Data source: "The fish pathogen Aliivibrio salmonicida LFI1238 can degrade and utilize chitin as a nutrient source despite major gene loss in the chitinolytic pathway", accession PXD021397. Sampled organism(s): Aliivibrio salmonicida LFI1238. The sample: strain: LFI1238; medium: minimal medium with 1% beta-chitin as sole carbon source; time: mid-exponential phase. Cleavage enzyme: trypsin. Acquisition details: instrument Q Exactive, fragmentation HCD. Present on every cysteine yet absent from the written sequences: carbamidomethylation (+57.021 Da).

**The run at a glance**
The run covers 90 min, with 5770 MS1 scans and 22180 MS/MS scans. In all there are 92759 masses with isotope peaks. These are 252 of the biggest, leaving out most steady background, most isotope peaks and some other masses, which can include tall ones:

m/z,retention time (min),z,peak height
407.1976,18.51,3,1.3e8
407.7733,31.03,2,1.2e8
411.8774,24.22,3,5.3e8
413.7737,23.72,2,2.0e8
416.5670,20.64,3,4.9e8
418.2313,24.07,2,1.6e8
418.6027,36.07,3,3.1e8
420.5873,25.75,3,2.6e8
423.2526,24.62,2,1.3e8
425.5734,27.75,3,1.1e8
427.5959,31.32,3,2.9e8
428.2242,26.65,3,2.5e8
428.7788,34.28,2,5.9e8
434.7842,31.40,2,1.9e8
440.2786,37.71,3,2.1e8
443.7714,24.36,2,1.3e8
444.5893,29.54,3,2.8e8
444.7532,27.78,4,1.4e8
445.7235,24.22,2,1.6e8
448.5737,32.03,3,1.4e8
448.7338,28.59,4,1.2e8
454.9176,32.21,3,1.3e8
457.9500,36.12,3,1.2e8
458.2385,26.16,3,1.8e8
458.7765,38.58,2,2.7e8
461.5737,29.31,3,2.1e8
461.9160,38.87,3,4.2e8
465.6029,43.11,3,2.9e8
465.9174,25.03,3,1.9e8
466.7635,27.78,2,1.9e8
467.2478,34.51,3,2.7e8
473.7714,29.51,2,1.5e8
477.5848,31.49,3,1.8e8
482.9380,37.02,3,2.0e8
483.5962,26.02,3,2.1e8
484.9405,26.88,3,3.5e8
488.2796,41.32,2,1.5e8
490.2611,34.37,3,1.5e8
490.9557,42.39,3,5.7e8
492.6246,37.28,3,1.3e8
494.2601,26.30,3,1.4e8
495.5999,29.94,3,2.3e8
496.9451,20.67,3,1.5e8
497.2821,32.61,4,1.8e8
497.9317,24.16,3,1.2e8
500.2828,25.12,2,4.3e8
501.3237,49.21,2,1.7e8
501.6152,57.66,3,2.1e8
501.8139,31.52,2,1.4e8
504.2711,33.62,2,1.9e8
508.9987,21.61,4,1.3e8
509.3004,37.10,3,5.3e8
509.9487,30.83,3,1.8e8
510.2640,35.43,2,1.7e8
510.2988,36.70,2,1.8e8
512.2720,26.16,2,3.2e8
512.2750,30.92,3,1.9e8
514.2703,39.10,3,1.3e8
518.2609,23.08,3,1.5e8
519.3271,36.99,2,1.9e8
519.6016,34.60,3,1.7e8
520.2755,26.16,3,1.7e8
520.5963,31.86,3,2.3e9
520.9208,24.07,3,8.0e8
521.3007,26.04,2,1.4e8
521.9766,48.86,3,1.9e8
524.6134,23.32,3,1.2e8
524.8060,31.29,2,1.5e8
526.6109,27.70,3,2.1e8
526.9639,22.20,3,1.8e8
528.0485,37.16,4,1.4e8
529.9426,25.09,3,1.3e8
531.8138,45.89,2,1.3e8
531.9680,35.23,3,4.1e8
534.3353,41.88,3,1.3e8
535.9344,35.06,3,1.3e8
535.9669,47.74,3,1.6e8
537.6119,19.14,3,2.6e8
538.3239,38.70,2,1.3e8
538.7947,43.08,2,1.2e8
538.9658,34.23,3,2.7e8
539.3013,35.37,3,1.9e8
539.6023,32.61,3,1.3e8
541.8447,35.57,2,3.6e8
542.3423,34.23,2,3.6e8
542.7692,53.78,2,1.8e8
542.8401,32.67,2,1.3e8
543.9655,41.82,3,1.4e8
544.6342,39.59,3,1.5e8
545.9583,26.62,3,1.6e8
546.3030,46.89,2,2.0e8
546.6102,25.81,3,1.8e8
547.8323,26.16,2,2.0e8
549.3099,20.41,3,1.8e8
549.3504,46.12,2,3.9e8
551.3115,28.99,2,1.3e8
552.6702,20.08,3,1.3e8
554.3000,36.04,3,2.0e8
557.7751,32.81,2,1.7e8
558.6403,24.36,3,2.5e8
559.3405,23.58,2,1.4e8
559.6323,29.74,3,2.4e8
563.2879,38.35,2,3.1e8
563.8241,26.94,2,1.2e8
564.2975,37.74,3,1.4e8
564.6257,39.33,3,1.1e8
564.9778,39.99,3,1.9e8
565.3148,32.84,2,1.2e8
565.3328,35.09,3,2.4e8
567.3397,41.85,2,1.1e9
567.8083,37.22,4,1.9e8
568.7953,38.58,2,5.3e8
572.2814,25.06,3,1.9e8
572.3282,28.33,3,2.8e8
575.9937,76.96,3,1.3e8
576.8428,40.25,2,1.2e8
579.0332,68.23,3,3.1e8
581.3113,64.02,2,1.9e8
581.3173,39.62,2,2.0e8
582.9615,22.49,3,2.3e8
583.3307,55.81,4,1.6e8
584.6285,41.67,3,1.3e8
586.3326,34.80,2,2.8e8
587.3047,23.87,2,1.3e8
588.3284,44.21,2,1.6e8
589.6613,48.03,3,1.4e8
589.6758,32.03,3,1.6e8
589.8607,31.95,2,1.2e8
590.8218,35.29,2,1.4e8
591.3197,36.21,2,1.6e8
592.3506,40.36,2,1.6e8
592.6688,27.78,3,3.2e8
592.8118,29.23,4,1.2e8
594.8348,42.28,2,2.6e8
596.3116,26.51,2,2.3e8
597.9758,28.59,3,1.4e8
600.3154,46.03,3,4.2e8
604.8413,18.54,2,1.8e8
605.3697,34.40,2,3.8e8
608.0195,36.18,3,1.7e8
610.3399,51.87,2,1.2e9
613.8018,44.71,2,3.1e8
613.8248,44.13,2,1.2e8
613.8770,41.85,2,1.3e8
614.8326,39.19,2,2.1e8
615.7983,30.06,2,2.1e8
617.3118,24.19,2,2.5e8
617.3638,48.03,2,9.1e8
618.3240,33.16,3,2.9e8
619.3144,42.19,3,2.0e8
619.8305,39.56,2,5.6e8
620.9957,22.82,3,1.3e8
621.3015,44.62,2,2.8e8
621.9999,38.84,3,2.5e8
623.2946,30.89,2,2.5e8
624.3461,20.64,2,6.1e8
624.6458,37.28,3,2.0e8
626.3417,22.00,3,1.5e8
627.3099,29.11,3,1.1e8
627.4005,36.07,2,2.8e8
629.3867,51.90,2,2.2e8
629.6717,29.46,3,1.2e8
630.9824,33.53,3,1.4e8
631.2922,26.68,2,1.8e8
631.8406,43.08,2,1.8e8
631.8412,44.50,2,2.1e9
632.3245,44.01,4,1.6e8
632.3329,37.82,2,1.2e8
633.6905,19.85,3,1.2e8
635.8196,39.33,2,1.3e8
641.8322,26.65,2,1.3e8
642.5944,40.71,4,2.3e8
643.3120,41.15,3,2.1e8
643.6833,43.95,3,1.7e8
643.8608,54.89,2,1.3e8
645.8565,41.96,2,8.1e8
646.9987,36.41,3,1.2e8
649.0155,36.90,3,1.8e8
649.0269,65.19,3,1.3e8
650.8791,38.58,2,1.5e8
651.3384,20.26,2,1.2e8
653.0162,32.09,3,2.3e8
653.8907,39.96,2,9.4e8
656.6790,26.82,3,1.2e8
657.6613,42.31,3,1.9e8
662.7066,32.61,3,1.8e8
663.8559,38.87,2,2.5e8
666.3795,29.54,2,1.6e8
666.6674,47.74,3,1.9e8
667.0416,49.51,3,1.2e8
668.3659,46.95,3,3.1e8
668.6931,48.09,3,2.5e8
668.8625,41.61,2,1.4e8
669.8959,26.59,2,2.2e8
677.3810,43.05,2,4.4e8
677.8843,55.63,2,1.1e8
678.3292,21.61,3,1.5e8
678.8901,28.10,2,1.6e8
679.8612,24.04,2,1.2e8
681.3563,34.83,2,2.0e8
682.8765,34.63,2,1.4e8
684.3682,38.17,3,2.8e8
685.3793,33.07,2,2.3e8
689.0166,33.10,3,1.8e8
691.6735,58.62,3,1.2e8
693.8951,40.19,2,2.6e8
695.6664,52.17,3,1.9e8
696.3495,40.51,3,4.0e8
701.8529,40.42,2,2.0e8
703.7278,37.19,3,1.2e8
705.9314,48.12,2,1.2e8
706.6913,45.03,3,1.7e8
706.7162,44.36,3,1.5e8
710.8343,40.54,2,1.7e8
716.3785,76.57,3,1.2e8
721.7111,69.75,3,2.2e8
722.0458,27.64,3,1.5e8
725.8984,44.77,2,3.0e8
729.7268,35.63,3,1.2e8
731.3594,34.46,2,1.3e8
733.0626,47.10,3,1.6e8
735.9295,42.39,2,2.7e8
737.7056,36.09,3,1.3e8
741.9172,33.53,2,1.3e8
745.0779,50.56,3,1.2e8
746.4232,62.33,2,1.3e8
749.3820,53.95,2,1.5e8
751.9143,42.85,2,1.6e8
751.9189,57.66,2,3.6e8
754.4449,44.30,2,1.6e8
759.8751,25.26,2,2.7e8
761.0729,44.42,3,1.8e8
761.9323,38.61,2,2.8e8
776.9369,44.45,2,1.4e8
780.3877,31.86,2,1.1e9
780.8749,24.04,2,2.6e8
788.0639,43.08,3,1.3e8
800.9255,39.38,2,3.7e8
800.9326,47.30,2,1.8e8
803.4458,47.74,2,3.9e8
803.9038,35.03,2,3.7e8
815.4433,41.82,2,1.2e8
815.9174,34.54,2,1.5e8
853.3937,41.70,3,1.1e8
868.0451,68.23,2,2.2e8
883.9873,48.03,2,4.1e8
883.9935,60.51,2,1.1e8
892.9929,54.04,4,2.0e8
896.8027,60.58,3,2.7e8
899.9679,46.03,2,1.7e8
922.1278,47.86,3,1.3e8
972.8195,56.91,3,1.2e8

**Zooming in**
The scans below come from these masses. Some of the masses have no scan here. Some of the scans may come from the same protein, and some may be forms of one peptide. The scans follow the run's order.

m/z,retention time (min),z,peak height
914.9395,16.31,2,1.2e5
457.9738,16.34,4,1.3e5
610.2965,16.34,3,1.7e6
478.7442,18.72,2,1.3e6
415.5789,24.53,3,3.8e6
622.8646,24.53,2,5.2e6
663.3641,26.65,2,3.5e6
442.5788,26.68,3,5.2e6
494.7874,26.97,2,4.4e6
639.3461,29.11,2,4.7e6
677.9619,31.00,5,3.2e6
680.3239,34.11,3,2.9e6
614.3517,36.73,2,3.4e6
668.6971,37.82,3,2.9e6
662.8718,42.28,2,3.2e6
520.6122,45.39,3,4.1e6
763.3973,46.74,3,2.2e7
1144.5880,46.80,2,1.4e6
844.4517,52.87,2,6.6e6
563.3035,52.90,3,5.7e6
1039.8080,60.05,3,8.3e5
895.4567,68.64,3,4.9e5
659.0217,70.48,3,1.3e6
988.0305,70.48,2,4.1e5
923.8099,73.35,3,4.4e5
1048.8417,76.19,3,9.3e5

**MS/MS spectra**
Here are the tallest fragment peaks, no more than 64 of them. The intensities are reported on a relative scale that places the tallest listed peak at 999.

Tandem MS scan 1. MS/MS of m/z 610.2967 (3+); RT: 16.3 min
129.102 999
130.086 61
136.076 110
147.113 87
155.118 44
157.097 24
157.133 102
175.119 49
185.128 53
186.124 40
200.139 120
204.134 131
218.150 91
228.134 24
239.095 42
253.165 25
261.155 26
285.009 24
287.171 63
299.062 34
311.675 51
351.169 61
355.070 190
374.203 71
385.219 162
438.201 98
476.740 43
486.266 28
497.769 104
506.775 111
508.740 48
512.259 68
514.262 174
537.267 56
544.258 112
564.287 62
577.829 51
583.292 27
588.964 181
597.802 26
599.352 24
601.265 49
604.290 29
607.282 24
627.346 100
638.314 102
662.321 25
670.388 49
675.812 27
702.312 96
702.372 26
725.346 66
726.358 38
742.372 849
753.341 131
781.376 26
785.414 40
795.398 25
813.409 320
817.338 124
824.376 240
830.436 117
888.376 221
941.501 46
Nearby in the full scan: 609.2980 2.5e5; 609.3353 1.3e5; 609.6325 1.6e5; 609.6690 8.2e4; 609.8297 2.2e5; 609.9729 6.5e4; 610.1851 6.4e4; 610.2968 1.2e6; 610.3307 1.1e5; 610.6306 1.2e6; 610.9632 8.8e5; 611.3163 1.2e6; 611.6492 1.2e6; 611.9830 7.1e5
Interpreted peaks:
y1-H2O: 129.102
y1-NH3: 130.086
imm Y: 136.076
y1: 147.113
y2-H2O: 186.124
int. AK: 200.139
y2: 204.134
b2-NH3: 253.165
y3-CH4SO: 287.171
y3: 351.169
y4-CH4SO: 374.203
b3: 385.219
y4: 438.201
y9-CH4SO++: 476.740
a4: 486.266
b9-H2O++: 497.769
b9++: 506.775
y9++: 508.740
y10-CH4SO++: 512.259
b4: 514.262
y5-CH4SO: 537.267
y10++: 544.258
b10++: 564.287
precursor-CH4SO+++: 588.964
a5: 599.352
y5: 601.265
precursor-H2O+++: 604.290
b5: 627.346
y6-CH4SO: 638.314
y6: 702.312
b6-NH3: 725.346
b6: 742.372
y7-CH4SO: 753.341
a7: 785.414
b7-H2O: 795.398
b7: 813.409
y7: 817.338
y8-CH4SO: 824.376
y8: 888.376
b8: 941.501
Proposed peptide: RIDELDAKADTYSM(ox)GK (99%)
From: Phage shock protein A (pspA, B6ERA4)

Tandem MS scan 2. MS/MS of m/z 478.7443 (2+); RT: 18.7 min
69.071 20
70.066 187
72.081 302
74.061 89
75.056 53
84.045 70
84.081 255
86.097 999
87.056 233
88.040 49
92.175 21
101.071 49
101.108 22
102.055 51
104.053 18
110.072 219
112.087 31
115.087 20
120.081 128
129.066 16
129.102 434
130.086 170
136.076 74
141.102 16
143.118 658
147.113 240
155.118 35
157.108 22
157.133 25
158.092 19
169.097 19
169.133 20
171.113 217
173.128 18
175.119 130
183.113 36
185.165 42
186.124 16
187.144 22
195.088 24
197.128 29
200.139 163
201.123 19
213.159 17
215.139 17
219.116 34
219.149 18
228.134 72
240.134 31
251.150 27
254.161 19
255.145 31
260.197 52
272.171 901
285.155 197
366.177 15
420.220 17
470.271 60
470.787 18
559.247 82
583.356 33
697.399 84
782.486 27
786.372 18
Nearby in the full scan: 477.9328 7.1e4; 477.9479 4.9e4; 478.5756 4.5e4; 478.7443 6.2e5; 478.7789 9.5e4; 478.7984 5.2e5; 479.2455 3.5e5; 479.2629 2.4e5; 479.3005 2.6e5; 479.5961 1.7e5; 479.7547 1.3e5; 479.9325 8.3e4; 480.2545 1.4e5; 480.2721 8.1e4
Interpreted peaks:
imm P: 70.066
imm L/I: 86.097
imm N: 87.056
imm D: 88.040
imm R-NH3: 112.087
a2: 143.118
y1-H2O: 157.108
y1-NH3: 158.092
b2: 171.113
y1: 175.119
int. IN-CO: 200.139
int. IN: 228.134
y2-H2O: 254.161
y2-NH3: 255.145
y2: 272.171
b3: 285.155
y5: 559.247
y7: 786.372
Proposed peptide: GINLGDDPR (98%)
From: PhnA protein (VSAL_II0626, B6ERP7)

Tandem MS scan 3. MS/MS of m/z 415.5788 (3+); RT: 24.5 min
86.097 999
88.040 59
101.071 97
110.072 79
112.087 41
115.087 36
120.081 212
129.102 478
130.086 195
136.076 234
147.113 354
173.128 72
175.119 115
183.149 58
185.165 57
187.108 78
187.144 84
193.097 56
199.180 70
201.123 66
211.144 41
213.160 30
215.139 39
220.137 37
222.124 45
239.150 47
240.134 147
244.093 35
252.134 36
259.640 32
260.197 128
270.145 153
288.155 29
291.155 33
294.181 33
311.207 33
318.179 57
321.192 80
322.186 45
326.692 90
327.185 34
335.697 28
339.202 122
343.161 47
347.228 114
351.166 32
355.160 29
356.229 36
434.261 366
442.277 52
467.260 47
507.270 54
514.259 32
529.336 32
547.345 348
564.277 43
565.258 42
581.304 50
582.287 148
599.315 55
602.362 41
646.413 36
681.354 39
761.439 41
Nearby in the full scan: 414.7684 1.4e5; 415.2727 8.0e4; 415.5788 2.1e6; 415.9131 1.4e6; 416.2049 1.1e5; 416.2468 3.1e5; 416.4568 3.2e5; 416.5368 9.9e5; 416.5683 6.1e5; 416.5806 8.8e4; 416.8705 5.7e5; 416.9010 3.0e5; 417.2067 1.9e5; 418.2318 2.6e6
Interpreted peaks:
imm L/I: 86.097
imm D: 88.040
a1: 101.071
b2-H2O++: 120.081
y1-H2O: 129.102
y1-NH3: 130.086
y1: 147.113
int. LS-CO: 173.128
int. VL-CO: 185.165
int. LS: 201.123
int. VL: 213.160
b2-H2O: 239.150
b2-NH3: 240.134
int. QD: 244.093
y2: 260.197
int. LSS-H2O: 270.145
int. LSS: 288.155
b5-H2O++: 291.155
b3-NH3: 339.202
int. VQD: 343.161
y3: 347.228
b3: 356.229
y4: 434.261
b4-NH3: 467.260
y5-H2O: 529.336
y5: 547.345
b5-H2O: 581.304
b5-NH3: 582.287
b5: 599.315
y6: 646.413
b6-NH3: 681.354
y7: 761.439
Proposed peptide: QKVQDVLSSLK (99%)
From: Phage shock protein A (pspA, B6ERA4)

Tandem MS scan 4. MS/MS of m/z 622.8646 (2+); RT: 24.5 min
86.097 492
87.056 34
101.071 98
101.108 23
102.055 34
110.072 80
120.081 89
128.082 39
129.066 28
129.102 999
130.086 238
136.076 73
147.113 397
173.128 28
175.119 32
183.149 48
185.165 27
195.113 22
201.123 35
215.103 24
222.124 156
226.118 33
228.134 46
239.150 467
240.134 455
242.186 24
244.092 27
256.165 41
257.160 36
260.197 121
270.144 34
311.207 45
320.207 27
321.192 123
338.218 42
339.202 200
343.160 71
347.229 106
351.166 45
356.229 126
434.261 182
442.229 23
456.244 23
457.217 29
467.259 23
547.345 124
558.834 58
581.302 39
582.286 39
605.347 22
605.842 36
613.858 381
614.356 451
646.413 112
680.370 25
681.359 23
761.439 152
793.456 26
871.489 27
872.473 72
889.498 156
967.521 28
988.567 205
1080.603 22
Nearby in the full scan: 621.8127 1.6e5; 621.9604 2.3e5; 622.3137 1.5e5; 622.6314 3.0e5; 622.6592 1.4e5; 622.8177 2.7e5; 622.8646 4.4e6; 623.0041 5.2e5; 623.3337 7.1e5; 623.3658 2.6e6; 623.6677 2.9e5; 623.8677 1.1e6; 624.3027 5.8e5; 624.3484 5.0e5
Same neutral mass as scan 3, in a different charge state and at about the same time. Shared peaks include that scan's b3, y1, y2, y3, y4, y5, y6 and y7.
Interpreted peaks:
imm L/I: 86.097
a1: 101.071
imm K: 101.108
y1-H2O: 129.102
y1-NH3: 130.086
y1: 147.113
int. LS-CO: 173.128
int. LS: 201.123
int. DV: 215.103
int. VQ: 228.134
b2-H2O: 239.150
b2-NH3: 240.134
y2-H2O: 242.186
int. QD: 244.092
b2: 257.160
y2: 260.197
b3-H2O: 338.218
b3-NH3: 339.202
int. VQD: 343.160
y3: 347.229
b3: 356.229
y4: 434.261
int. VQDV: 442.229
int. QDVL: 456.244
b4-NH3: 467.259
y5: 547.345
y10++: 558.834
b5-H2O: 581.302
b5-NH3: 582.286
precursor-H2O++: 613.858
precursor-NH3++: 614.356
y6: 646.413
b6-H2O: 680.370
b6-NH3: 681.359
y7: 761.439
b7-H2O: 793.456
y8-H2O: 871.489
y8-NH3: 872.473
y8: 889.498
b9-H2O: 967.521
y9: 988.567
b10-H2O: 1080.603
Proposed peptide: QKVQDVLSSLK (99%)
From: Phage shock protein A (pspA, B6ERA4)

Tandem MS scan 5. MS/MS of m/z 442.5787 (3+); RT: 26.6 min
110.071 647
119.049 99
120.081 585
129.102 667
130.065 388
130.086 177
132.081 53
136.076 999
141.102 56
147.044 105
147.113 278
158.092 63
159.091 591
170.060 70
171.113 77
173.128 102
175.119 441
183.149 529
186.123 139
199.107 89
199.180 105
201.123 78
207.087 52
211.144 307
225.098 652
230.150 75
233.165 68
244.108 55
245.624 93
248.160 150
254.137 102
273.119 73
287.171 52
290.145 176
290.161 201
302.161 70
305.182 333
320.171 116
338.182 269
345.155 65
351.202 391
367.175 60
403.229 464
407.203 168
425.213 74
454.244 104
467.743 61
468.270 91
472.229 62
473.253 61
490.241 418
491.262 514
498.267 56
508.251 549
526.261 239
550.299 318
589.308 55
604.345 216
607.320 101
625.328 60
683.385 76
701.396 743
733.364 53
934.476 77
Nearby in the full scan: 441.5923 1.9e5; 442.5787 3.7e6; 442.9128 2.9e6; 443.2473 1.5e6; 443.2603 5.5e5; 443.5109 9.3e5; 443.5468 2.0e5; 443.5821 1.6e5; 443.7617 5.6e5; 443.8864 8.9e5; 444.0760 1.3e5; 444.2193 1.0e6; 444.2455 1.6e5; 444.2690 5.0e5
Interpreted peaks:
imm H: 110.071
y1-H2O: 129.102
y1-NH3: 130.086
y1: 147.113
imm W: 159.091
int. SL-CO: 173.128
int. PL-CO: 183.149
int. SL: 201.123
b2-H2O: 207.087
int. PL: 211.144
b2: 225.098
y2-H2O: 230.150
int. WG: 244.108
y2: 248.160
y3-H2O: 287.171
y3: 305.182
b3-H2O: 320.171
b3: 338.182
int. WGT: 345.155
y6++: 351.202
b4-H2O: 407.203
b4: 425.213
int. PLWG: 454.244
y4-H2O: 473.253
y4: 491.262
a5: 498.267
b5-H2O: 508.251
b5: 526.261
y5: 604.345
b6-H2O: 607.320
b6: 625.328
y6-H2O: 683.385
y6: 701.396
Proposed peptide: HSLSTVPLWGTK (99%)
From: Lipoprotein (VSAL_II0588, B6ERK9)

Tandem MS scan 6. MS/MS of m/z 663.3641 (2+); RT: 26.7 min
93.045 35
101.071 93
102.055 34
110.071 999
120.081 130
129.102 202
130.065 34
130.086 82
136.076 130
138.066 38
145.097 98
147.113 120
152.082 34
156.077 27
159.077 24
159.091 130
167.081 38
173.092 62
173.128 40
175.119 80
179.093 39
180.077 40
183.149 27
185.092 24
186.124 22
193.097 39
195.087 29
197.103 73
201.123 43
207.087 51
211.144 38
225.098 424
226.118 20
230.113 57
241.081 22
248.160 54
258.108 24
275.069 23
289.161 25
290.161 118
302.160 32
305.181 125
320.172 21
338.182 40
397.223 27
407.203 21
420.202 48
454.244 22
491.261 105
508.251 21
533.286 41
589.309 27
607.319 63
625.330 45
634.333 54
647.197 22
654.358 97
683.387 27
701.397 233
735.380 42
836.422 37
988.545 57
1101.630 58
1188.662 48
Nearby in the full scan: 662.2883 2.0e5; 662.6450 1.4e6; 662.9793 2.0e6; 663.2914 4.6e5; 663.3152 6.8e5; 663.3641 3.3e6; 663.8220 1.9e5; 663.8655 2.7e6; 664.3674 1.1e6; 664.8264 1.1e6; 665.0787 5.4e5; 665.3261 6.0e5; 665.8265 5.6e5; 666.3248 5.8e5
The same neutral mass as scan 5, in a different charge state and at about the same time. Recurring here: scan 5's b2, b3, b6, y1, y2, y3, y4 and y6.
Interpreted peaks:
imm H: 110.071
y1-H2O: 129.102
y1-NH3: 130.086
y1: 147.113
int. GT: 159.077
imm W: 159.091
int. SL-CO: 173.128
int. PL-CO: 183.149
a2: 197.103
int. SL: 201.123
b2-H2O: 207.087
int. PL: 211.144
b2: 225.098
y2: 248.160
y3: 305.181
b3-H2O: 320.172
b3: 338.182
int. PLW: 397.223
b4-H2O: 407.203
int. PLWG: 454.244
y4: 491.261
b5-H2O: 508.251
b6-H2O: 607.319
b6: 625.330
precursor-H2O++: 654.358
y6-H2O: 683.387
y6: 701.397
y9: 988.545
y10: 1101.630
y11: 1188.662
Proposed peptide: HSLSTVPLWGTK (99%)
From: Lipoprotein (VSAL_II0588, B6ERK9)

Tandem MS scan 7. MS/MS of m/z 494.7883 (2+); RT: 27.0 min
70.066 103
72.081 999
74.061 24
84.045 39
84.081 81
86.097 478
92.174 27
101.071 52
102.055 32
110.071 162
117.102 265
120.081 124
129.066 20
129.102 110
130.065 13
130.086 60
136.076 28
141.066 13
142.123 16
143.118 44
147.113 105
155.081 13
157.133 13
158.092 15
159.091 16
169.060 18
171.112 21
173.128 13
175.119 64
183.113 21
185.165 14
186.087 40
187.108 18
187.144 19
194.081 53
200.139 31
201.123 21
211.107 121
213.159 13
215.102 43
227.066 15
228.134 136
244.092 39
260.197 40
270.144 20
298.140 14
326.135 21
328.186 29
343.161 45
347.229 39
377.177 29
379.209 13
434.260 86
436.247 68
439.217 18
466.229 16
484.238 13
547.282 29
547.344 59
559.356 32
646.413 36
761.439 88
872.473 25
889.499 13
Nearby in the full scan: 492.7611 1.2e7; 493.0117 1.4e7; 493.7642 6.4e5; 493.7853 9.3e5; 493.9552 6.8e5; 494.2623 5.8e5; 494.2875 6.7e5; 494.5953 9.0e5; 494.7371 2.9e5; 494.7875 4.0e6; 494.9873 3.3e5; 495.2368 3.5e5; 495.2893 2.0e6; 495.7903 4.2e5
Relative to scan 3, this peptide measures about 256.15 Da lighter. Shared peaks include scan 3's y1, y2, y3, y4, y5, y6 and y7. Moved by the same mass: that scan's b5 to 343.161 (b3 here).
Interpreted peaks:
imm V: 72.081
imm Q-NH3: 84.045
imm K-NH3: 84.081
imm L/I: 86.097
imm Q: 101.071
y1-H2O: 129.102
y1-NH3: 130.086
y1: 147.113
int. LS-CO: 173.128
int. LS-H2O: 183.113
int. VL-CO: 185.165
int. DV-CO: 187.108
a2: 200.139
int. LS: 201.123
b2-NH3: 211.107
int. VL: 213.159
int. DV: 215.102
b2: 228.134
int. QD: 244.092
y2: 260.197
b3-NH3: 326.135
int. DVL: 328.186
b3: 343.161
y3: 347.229
y4: 434.260
y8-H2O++: 436.247
y5: 547.344
y6: 646.413
y7: 761.439
y8-NH3: 872.473
y8: 889.499
Proposed peptide: VQDVLSSLK (99%)
From: Phage shock protein A (pspA, B6ERA4)

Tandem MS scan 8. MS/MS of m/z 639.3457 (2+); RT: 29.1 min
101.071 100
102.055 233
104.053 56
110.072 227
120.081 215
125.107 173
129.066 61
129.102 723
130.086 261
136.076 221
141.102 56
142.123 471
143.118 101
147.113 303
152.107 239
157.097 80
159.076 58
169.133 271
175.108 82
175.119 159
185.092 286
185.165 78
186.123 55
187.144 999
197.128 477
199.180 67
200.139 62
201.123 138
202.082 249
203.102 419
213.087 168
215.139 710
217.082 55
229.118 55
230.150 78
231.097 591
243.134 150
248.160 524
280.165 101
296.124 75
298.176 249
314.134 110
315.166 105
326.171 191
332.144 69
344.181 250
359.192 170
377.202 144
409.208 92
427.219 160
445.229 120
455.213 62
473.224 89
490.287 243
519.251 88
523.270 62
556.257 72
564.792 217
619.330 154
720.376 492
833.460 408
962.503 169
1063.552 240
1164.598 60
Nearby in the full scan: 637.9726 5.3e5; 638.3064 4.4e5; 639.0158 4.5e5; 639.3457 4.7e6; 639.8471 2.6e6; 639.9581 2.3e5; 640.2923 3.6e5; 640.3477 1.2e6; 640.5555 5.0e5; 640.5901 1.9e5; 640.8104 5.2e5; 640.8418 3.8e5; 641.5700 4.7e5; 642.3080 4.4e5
Interpreted peaks:
imm E: 102.055
y1-H2O: 129.102
y1-NH3: 130.086
y1: 147.113
int. TT-CO: 175.108
int. TT-H2O: 185.092
a2: 187.144
b2-H2O: 197.128
int. TT: 203.102
int. TE-H2O: 213.087
b2: 215.139
y2-H2O: 230.150
int. TE: 231.097
int. EL: 243.134
y2: 248.160
b3-H2O: 298.176
int. TTE-H2O: 314.134
int. TEL-H2O: 326.171
int. TTE: 332.144
int. TEL: 344.181
y3-H2O: 359.192
y3: 377.202
b4-H2O: 427.219
b4: 445.229
int. ELTE: 473.224
y4: 490.287
y9-H2O++: 523.270
y5: 619.330
y6: 720.376
y7: 833.460
y8: 962.503
y9: 1063.552
y10: 1164.598
Proposed peptide: LTTELTELETK (99%)
From: Phage shock protein A (pspA, B6ERA4)

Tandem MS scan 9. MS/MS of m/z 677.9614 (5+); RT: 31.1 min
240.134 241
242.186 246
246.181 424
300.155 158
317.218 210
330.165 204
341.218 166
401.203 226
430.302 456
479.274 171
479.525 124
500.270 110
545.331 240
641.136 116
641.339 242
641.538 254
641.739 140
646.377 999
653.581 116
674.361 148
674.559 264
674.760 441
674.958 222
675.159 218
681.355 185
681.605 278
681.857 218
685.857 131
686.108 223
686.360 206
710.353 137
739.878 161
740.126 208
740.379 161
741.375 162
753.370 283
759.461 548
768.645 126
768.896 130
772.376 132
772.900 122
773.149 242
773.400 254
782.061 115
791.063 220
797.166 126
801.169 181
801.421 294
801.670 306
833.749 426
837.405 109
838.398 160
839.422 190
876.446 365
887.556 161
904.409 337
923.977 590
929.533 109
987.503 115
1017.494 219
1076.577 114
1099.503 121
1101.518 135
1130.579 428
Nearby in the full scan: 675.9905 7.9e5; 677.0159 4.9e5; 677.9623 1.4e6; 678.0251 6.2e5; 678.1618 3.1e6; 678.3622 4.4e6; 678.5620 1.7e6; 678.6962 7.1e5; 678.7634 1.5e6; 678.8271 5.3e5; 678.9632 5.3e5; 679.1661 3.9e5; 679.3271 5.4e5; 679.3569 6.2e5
Interpreted peaks: nothing assigned
Proposed peptide: not identified

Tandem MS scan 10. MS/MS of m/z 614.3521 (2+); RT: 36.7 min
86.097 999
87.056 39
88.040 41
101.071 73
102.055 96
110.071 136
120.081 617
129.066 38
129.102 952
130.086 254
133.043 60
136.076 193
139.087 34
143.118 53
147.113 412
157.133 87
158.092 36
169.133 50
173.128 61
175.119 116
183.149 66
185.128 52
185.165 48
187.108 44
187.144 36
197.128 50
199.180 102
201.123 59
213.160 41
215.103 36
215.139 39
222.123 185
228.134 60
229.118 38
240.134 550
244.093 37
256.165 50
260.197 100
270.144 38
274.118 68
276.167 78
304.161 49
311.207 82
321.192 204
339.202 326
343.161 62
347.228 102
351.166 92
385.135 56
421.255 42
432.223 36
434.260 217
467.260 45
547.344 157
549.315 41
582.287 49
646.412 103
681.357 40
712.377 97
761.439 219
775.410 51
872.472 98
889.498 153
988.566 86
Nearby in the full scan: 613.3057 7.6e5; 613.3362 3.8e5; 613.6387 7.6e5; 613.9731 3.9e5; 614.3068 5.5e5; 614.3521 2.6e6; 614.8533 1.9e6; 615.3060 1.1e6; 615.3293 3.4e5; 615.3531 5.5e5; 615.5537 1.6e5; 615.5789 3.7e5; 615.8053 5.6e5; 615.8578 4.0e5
Relative to scan 3, the neutral mass is about 17.02 Da lighter. Shared peaks include that scan's y1, y2, y3, y4, y5, y6 and y7. Moved by the same mass: that scan's b3 to 339.202, b5 to 582.287.
Interpreted peaks:
imm L/I: 86.097
imm D: 88.040
imm Q: 101.071
y1-H2O: 129.102
y1-NH3: 130.086
y1: 147.113
int. LS-CO: 173.128
int. VL-CO: 185.165
int. DV-CO: 187.108
int. LS: 201.123
int. VL: 213.160
int. DV: 215.103
b2-H2O: 222.123
int. VQ: 228.134
b2: 240.134
int. QD: 244.093
y2: 260.197
a3: 311.207
b3-H2O: 321.192
b3: 339.202
int. VQD: 343.161
y3: 347.228
y4: 434.260
b4: 467.260
y5: 547.344
b5: 582.287
y6: 646.412
b6: 681.357
y7: 761.439
y8-NH3: 872.472
y8: 889.498
y9: 988.566
Proposed peptide: (pyro)-QKVQDVLSSLK (99%)
From: Phage shock protein A (pspA, B6ERA4)

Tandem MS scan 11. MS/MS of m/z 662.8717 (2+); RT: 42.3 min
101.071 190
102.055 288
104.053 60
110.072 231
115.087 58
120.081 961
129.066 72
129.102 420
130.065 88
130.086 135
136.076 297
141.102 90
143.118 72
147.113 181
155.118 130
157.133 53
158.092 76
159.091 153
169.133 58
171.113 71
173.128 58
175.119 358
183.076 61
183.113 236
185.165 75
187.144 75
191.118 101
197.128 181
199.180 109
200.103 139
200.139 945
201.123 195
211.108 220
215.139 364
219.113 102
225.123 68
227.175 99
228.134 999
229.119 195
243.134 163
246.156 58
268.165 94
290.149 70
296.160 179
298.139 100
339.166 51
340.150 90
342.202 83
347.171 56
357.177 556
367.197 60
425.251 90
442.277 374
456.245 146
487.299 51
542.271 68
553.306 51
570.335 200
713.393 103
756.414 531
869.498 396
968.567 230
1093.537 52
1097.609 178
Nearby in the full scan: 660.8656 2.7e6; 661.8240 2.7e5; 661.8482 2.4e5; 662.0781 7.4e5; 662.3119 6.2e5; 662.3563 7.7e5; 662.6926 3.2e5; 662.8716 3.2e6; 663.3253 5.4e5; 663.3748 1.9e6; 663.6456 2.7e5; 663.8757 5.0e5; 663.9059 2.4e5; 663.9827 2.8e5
Interpreted peaks:
imm Q: 101.071
imm E: 102.055
int. VA-CO: 143.118
y1-NH3: 158.092
imm W: 159.091
int. PV-CO: 169.133
int. VA: 171.113
y1: 175.119
int. PV: 197.128
a2: 200.139
int. EV-CO: 201.123
b2-NH3: 211.108
int. LE-CO: 215.139
int. LE-H2O: 225.123
b2: 228.134
int. EV: 229.119
int. LE: 243.134
y2: 246.156
int. PVA: 268.165
b3-H2O: 339.166
b3-NH3: 340.150
int. LEV: 342.202
b3: 357.177
y4-NH3: 425.251
y4: 442.277
b4: 456.245
y5-NH3: 553.306
y5: 570.335
y6: 756.414
y7: 869.498
y8: 968.567
y9: 1097.609
Proposed peptide: NLEVLWQPVAR (99%)
From: Protein Syd (syd, B6EGG8)

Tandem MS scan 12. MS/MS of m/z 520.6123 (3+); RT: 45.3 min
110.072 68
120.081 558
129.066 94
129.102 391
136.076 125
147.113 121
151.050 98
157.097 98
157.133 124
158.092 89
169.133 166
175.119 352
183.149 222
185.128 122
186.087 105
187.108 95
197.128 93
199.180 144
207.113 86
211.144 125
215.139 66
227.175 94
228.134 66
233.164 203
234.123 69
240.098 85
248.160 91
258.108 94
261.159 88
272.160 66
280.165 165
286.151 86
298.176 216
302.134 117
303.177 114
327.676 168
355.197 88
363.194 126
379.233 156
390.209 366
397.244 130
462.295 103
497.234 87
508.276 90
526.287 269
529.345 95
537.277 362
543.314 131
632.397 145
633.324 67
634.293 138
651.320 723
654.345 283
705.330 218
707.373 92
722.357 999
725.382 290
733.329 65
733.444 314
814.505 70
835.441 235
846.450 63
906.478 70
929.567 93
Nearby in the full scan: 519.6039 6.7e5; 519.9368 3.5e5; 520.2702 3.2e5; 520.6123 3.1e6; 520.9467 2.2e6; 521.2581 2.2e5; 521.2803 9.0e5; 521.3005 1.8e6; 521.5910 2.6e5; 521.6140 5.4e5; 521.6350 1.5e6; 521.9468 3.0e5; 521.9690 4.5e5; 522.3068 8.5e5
Interpreted peaks:
imm F: 120.081
int. AL-CO: 157.133
y1-NH3: 158.092
y1: 175.119
a2: 183.149
int. AL: 185.128
int. AN: 186.087
int. SV: 187.108
b2: 211.144
int. EQ-H2O: 240.098
int. EQ: 258.108
b3-H2O: 280.165
y2-NH3: 286.151
b3: 298.176
y2: 303.177
b4-H2O: 379.233
y3: 390.209
b4: 397.244
b5-H2O: 508.276
b5: 526.287
y4: 537.277
y5-NH3: 634.293
y5: 651.320
b6: 654.345
y6-NH3: 705.330
b7-H2O: 707.373
y6: 722.357
b7: 725.382
y7: 835.441
y8: 906.478
Proposed peptide: PLSVEQALANFSQR (99%)
From: Protein Syd (syd, B6EGG8)
Looks chimeric with: LFSDVAPVTGITLTK (3+, m/z 521.30): y1 147.113, y2 248.160, b2 261.159, y4 462.295, y6 632.397, b6 633.324, y7 733.444, y9 929.567

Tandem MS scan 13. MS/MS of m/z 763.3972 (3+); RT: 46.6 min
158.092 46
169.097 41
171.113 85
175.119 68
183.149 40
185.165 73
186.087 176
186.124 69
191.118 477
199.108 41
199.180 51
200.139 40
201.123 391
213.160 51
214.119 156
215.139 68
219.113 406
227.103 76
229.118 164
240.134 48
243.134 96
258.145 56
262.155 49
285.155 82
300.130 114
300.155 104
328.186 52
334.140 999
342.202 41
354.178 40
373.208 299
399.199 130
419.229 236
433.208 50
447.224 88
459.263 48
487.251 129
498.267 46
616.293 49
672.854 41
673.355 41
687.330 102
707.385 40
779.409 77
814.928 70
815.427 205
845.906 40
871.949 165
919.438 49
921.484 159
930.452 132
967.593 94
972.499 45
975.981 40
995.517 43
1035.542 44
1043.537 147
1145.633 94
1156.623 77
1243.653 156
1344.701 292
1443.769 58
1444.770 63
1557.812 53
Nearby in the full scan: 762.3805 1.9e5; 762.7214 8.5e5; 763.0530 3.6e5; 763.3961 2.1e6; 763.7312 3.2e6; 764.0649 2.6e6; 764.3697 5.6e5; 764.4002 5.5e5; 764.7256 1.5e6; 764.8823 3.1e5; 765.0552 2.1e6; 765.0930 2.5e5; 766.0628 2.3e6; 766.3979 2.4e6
Interpreted peaks:
int. NA-CO: 158.092
int. IV-CO: 185.165
int. NA: 186.087
int. VN-CO: 186.124
a2: 191.118
int. PE-CO: 199.108
int. KA: 200.139
int. VT: 201.123
int. IV: 213.160
int. VN: 214.119
b2: 219.113
int. PE: 227.103
int. DI: 229.118
y2-H2O: 258.145
int. VNA: 285.155
int. NAN: 300.130
int. ADI: 300.155
int. DIV: 328.186
b3: 334.140
int. LLD: 342.202
y3: 373.208
int. VNAN: 399.199
a4: 419.229
b4: 447.224
y4: 487.251
y5: 616.293
y12++: 672.854
y12++ iso1: 673.355
y6: 687.330
y14++: 779.409
y15++: 814.928
y7: 815.427
y16++: 871.949
y17++: 921.484
y8: 930.452
y19++: 1035.542
y9: 1043.537
y10: 1156.623
y11: 1243.653
y12: 1344.701
y13: 1443.769
y13 iso1: 1444.770
y14: 1557.812
Proposed peptide: FADIVNANVTSLLDKAENPEK (99%)
From: Phage shock protein A (pspA, B6ERA4)

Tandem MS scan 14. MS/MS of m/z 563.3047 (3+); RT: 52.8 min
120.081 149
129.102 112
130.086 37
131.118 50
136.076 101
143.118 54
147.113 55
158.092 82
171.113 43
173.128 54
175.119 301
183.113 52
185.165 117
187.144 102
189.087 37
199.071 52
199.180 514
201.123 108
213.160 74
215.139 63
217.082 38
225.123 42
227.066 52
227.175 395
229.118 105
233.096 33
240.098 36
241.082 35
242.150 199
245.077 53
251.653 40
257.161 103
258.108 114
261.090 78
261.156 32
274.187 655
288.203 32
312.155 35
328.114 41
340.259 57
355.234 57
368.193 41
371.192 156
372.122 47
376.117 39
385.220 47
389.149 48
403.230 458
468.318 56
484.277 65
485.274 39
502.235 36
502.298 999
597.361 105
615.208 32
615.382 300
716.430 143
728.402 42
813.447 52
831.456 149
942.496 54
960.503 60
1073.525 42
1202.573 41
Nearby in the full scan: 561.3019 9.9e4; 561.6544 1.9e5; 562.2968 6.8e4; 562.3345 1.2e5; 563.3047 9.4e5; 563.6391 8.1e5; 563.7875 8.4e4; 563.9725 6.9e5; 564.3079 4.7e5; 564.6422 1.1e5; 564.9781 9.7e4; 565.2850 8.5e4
Interpreted peaks:
y1-NH3: 158.092
y1: 175.119
int. LV-CO: 185.165
int. TL-CO: 187.144
int. DT-CO: 189.087
int. DT-H2O: 199.071
a2: 199.180
int. VE-CO: 201.123
int. LV: 213.160
int. TL: 215.139
int. DT: 217.082
int. ED-H2O: 227.066
b2: 227.175
int. VE: 229.118
int. EM-CO: 233.096
int. QE-H2O: 240.098
int. IQ: 242.150
int. ED: 245.077
y4++: 251.653
y2-NH3: 257.161
int. QE: 258.108
int. EM: 261.090
y2: 274.187
b3: 340.259
int. IIQ: 355.234
int. IQE: 371.192
int. MED: 376.117
y3-H2O: 385.220
int. QEM: 389.149
y3: 403.230
b4: 468.318
int. IIQE: 484.277
y4-NH3: 485.274
int. IQEM: 502.235
y4: 502.298
b5: 597.361
y5: 615.382
y6: 716.430
b6: 728.402
y7-H2O: 813.447
y7: 831.456
y8-H2O: 942.496
y8: 960.503
b9: 1073.525
y10-H2O: 1202.573
Proposed peptide: LIIQEMEDTLVEVR (99%)
From: Phage shock protein A (pspA, B6ERA4)

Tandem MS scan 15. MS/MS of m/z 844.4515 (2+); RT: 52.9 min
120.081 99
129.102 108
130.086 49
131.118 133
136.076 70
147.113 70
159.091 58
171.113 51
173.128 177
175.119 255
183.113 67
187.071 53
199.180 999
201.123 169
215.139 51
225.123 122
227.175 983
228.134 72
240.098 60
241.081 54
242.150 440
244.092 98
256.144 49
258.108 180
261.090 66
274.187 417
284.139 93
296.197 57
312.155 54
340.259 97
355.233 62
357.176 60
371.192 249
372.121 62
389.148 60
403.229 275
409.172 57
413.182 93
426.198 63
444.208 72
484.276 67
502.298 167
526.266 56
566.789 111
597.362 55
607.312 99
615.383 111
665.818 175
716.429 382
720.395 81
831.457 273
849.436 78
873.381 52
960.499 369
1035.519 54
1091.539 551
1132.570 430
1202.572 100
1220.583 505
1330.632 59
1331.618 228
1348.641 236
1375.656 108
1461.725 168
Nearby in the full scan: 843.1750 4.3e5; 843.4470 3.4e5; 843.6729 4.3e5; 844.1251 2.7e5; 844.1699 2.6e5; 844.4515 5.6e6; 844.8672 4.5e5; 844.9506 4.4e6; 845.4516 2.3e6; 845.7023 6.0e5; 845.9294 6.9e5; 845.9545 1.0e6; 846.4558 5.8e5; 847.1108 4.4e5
Same neutral mass as scan 14, in a different charge state and at about the same time. Shared peaks include that scan's y1, y2, y3, y4, y5, y6, y7 and y8.
Interpreted peaks:
y1: 175.119
a2: 199.180
int. TL: 215.139
b2: 227.175
int. QE-H2O: 240.098
int. IQ: 242.150
int. QE: 258.108
int. EM: 261.090
y2: 274.187
b3: 340.259
int. IIQ: 355.233
int. IQE: 371.192
int. QEM: 389.148
y3: 403.229
int. IIQE: 484.276
y4: 502.298
b5: 597.362
y5: 615.383
y11-H2O++: 665.818
y6: 716.429
y7: 831.457
y8: 960.499
y9: 1091.539
y10-H2O: 1202.572
y10: 1220.583
y11-H2O: 1330.632
y11-NH3: 1331.618
y11: 1348.641
y12: 1461.725
Proposed peptide: LIIQEMEDTLVEVR (99%)
From: Phage shock protein A (pspA, B6ERA4)

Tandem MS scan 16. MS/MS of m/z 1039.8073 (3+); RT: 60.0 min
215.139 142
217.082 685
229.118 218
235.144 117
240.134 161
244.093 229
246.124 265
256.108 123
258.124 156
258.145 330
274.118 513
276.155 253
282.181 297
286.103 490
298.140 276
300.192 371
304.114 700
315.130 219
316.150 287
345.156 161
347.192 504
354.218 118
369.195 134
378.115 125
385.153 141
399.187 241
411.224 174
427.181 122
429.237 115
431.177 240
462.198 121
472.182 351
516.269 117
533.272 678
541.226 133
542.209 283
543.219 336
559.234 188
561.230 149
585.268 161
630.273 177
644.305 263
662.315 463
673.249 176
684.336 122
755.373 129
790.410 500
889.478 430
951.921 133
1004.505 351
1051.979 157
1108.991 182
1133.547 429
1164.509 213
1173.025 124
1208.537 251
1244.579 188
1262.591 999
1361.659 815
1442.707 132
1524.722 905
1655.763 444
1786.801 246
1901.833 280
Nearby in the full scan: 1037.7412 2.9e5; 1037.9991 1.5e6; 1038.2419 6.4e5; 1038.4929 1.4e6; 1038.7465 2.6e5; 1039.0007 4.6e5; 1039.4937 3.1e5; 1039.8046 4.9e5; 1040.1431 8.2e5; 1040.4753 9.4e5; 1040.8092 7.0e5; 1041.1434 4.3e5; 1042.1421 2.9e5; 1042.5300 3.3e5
Interpreted peaks:
int. SE: 217.082
int. LD: 229.118
int. QD: 244.093
int. SW-CO: 246.124
int. SW-H2O: 256.108
int. WA: 258.124
y2-H2O: 258.145
int. SW: 274.118
y2: 276.155
b3-H2O: 282.181
int. SES-H2O: 286.103
int. VSE-H2O: 298.140
b3: 300.192
int. SES: 304.114
int. AQD: 315.130
int. VSE: 316.150
int. SWA: 345.156
y3: 347.192
int. DMM: 378.115
b4-H2O: 411.224
b4: 429.237
int. DSLD: 431.177
b5: 516.269
y4: 533.272
y5-H2O: 644.305
y5: 662.315
b6-H2O: 684.336
b7-H2O: 755.373
y6: 790.410
y7: 889.478
y8: 1004.505
y18++: 1108.991
y9: 1133.547
y19-NH3++: 1164.509
y19++: 1173.025
y20++: 1208.537
y10-H2O: 1244.579
y10: 1262.591
y11: 1361.659
y12: 1524.722
y13: 1655.763
y14: 1786.801
y15: 1901.833
Proposed peptide: LVSESWAQDSLDMMYVEEDVKEWAEK (99%)
From: PhnA protein (VSAL_II0626, B6ERP7)

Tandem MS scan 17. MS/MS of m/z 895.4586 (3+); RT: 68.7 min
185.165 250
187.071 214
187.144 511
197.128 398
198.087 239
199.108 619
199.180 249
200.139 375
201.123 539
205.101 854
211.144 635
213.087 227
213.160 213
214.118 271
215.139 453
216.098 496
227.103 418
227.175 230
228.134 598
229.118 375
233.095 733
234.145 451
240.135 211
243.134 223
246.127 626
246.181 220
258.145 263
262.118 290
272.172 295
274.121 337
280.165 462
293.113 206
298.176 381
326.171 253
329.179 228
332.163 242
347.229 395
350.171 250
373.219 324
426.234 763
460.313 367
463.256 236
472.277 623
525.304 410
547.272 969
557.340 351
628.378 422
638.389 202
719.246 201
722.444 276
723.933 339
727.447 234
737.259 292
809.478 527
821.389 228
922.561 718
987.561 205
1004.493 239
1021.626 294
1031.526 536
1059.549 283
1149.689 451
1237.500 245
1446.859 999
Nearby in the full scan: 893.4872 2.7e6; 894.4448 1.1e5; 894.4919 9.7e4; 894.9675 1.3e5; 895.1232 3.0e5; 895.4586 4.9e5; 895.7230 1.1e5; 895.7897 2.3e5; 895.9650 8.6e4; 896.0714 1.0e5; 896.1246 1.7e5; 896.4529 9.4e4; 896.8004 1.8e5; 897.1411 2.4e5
Interpreted peaks:
y2: 234.145
a2: 246.127
b2: 274.121
int. VPT-H2O: 280.165
int. VPT: 298.176
int. TVQ: 329.179
int. SYV-H2O: 332.163
y3: 347.229
int. SYV: 350.171
int. QVPT: 426.234
y4: 460.313
int. VISY: 463.256
int. PTVQV: 525.304
int. PTVQVI: 638.389
b6-H2O: 719.246
y6: 722.444
y13++: 723.933
b6: 737.259
y7: 809.478
y8: 922.561
y9: 1021.626
y10: 1149.689
b10: 1237.500
y13: 1446.859
Proposed peptide: CLNDSM(ox)WSQVPTVQVISYVLLSK isolated at M+1 (99%)
From: PhnA protein (VSAL_II0626, B6ERP7)

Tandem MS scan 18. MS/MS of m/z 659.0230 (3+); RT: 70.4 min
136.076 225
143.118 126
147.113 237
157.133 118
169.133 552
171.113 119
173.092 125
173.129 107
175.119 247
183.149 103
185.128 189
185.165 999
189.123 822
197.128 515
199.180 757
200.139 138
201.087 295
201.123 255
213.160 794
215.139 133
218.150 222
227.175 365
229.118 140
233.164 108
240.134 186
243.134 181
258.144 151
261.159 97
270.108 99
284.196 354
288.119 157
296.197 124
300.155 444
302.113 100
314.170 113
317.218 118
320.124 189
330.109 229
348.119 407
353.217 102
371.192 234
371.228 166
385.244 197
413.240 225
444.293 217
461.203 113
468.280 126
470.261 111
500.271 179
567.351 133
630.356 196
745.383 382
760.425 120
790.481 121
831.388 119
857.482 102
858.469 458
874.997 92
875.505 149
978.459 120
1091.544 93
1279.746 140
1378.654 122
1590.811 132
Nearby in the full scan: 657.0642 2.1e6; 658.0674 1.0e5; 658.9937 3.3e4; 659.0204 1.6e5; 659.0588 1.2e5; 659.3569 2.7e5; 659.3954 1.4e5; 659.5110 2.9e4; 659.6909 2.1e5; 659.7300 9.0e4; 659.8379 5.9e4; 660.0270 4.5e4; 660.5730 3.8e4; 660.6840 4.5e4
Interpreted peaks:
y2-H2O: 171.113
a2: 185.165
y2: 189.123
b2: 213.160
int. AES-H2O: 270.108
b3: 284.196
int. AES: 288.119
int. PVV: 296.197
int. LAE: 314.170
int. LEK-H2O: 353.217
int. LEK: 371.228
y4: 385.244
b4: 413.240
int. KLEP: 468.280
b5: 500.271
b8: 831.388
b9: 978.459
b10: 1091.544
b14: 1590.811
Proposed peptide: VLAESMAEFLEKLEPVVA (99%)
From: Protein Syd (syd, B6EGG8)

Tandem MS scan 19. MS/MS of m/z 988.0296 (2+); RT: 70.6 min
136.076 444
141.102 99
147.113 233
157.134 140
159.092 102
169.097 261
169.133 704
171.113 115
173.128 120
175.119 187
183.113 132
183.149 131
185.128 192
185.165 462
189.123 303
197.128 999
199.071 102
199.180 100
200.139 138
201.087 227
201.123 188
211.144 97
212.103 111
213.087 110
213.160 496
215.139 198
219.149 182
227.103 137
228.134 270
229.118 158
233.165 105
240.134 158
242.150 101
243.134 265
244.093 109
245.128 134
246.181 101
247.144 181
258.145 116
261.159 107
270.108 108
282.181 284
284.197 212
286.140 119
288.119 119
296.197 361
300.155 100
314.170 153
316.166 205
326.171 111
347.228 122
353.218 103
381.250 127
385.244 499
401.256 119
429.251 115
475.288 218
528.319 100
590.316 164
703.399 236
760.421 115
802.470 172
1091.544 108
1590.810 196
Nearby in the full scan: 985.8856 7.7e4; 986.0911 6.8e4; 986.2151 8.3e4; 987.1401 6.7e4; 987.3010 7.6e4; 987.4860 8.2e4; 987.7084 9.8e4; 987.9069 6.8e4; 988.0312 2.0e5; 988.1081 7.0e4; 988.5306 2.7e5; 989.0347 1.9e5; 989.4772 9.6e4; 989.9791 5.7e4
Same neutral mass as scan 18, at another charge and at about the same time. Recurring here: scan 18's b2, b3, b10, b14, y2 and y4.
Interpreted peaks:
y2-H2O: 171.113
a2: 185.165
y2: 189.123
b2: 213.160
b3: 284.197
y4: 385.244
b10: 1091.544
b14: 1590.810
Proposed peptide: VLAESMAEFLEKLEPVVA (90%)
From: Protein Syd (syd, B6EGG8)

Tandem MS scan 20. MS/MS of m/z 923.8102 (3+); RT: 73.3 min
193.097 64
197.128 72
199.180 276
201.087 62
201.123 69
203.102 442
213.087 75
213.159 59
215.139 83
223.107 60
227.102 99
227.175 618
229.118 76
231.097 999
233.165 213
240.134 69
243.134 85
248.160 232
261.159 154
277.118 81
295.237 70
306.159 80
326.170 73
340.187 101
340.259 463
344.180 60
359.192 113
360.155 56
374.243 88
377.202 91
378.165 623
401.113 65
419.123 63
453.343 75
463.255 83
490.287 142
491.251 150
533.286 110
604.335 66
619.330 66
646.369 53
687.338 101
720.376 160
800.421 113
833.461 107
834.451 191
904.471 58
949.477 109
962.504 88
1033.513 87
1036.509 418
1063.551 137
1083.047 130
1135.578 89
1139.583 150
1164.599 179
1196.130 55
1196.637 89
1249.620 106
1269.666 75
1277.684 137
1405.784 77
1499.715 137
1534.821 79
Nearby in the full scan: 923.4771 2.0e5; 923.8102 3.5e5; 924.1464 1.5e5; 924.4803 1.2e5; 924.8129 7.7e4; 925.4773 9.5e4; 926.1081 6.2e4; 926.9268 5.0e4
Interpreted peaks:
int. LT-H2O: 197.128
int. IL-CO: 199.180
int. VE-CO: 201.123
a2: 203.102
b2-H2O: 213.087
int. LV: 213.159
int. LT: 215.139
int. IL: 227.175
int. VE: 229.118
b2: 231.097
int. FI-CO: 233.165
int. IE: 243.134
y2: 248.160
int. FI: 261.159
int. EF: 277.118
int. TEL-H2O: 326.170
int. TEL: 344.180
y3-H2O: 359.192
b3-H2O: 360.155
int. FIL: 374.243
y3: 377.202
b3: 378.165
int. EEC-H2O: 401.113
int. EEC: 419.123
a4: 463.255
y4: 490.287
b4: 491.251
b5: 604.335
y5: 619.330
y6: 720.376
y7: 833.461
y15++: 904.471
y8: 962.504
y17++: 1033.513
y9: 1063.551
y18++: 1083.047
y19++: 1139.583
y10: 1164.599
y20++: 1196.130
y20++ iso1: 1196.637
y21++: 1269.666
y11: 1277.684
y12: 1405.784
y13: 1534.821
Proposed peptide: TEFILVEECIEKLTTELTELETK isolated at M+1 (99%)
From: Phage shock protein A (pspA, B6ERA4)

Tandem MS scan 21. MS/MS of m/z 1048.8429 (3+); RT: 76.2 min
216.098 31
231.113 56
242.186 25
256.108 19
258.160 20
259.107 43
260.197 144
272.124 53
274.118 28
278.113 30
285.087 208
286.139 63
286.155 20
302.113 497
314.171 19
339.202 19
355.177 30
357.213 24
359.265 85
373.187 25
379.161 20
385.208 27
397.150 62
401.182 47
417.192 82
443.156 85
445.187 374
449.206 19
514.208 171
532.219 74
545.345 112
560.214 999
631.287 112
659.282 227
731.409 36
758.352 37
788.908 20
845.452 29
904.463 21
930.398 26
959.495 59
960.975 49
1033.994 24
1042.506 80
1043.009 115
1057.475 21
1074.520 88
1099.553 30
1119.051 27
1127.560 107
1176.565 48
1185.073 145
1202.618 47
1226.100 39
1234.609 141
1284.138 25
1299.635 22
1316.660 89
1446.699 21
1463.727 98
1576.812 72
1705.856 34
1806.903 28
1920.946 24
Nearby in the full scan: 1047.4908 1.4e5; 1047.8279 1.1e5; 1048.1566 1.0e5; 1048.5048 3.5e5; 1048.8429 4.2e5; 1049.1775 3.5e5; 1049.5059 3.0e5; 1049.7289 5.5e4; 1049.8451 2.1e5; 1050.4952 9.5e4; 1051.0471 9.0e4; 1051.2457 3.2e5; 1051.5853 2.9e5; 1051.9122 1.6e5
Interpreted peaks: nothing assigned
Proposed peptide: no confident match

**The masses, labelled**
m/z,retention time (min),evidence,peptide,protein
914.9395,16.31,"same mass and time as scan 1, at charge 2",RIDELDAKADTYSM(ox)GK,pspA
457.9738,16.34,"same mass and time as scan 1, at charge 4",RIDELDAKADTYSM(ox)GK,pspA
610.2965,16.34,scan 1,RIDELDAKADTYSM(ox)GK,pspA
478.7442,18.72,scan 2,GINLGDDPR,PhnA protein (B6ERP7)
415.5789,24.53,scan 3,QKVQDVLSSLK,pspA
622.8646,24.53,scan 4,QKVQDVLSSLK,pspA
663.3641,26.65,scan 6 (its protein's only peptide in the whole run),HSLSTVPLWGTK,Lipoprotein (B6ERK9) (rests on one peptide)
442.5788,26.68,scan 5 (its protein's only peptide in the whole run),HSLSTVPLWGTK,Lipoprotein (B6ERK9) (rests on one peptide)
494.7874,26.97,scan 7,VQDVLSSLK,pspA
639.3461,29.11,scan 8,LTTELTELETK,pspA
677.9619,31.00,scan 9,unknown,-
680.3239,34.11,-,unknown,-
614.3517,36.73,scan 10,(pyro)-QKVQDVLSSLK,pspA
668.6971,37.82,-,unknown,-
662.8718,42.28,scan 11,NLEVLWQPVAR,syd
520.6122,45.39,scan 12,PLSVEQALANFSQR,syd
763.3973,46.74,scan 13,FADIVNANVTSLLDKAENPEK,pspA
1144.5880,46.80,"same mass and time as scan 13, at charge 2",FADIVNANVTSLLDKAENPEK,pspA
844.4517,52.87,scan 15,LIIQEMEDTLVEVR,pspA
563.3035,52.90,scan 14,LIIQEMEDTLVEVR,pspA
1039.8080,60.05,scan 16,LVSESWAQDSLDMMYVEEDVKEWAEK,PhnA protein (B6ERP7)
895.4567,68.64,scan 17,CLNDSM(ox)WSQVPTVQVISYVLLSK isolated at M+1,PhnA protein (B6ERP7)
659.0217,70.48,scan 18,VLAESMAEFLEKLEPVVA,syd
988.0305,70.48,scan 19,VLAESMAEFLEKLEPVVA,syd
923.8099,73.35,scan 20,TEFILVEECIEKLTTELTELETK isolated at M+1,pspA
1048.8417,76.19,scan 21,unknown,-

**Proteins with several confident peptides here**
- Scans 1, 3, 4, 7, 8, 10, 13, 14, 15 and 20: 7 peptides of Phage shock protein A (pspA, B6ERA4). These scans cover residues 7-27, 31-44, 95-128 and 174-189 of its 221 residues.
- Scans 2, 16 and 17: 3 peptides of PhnA protein (VSAL_II0626, B6ERP7). These scans cover residues 64-112 and 158-166 of its 188 residues.
- Scans 11, 12, 18 and 19: 3 peptides of Protein Syd (syd, B6EGG8). These scans cover residues 2-15, 46-56 and 165-182 of its 182 residues.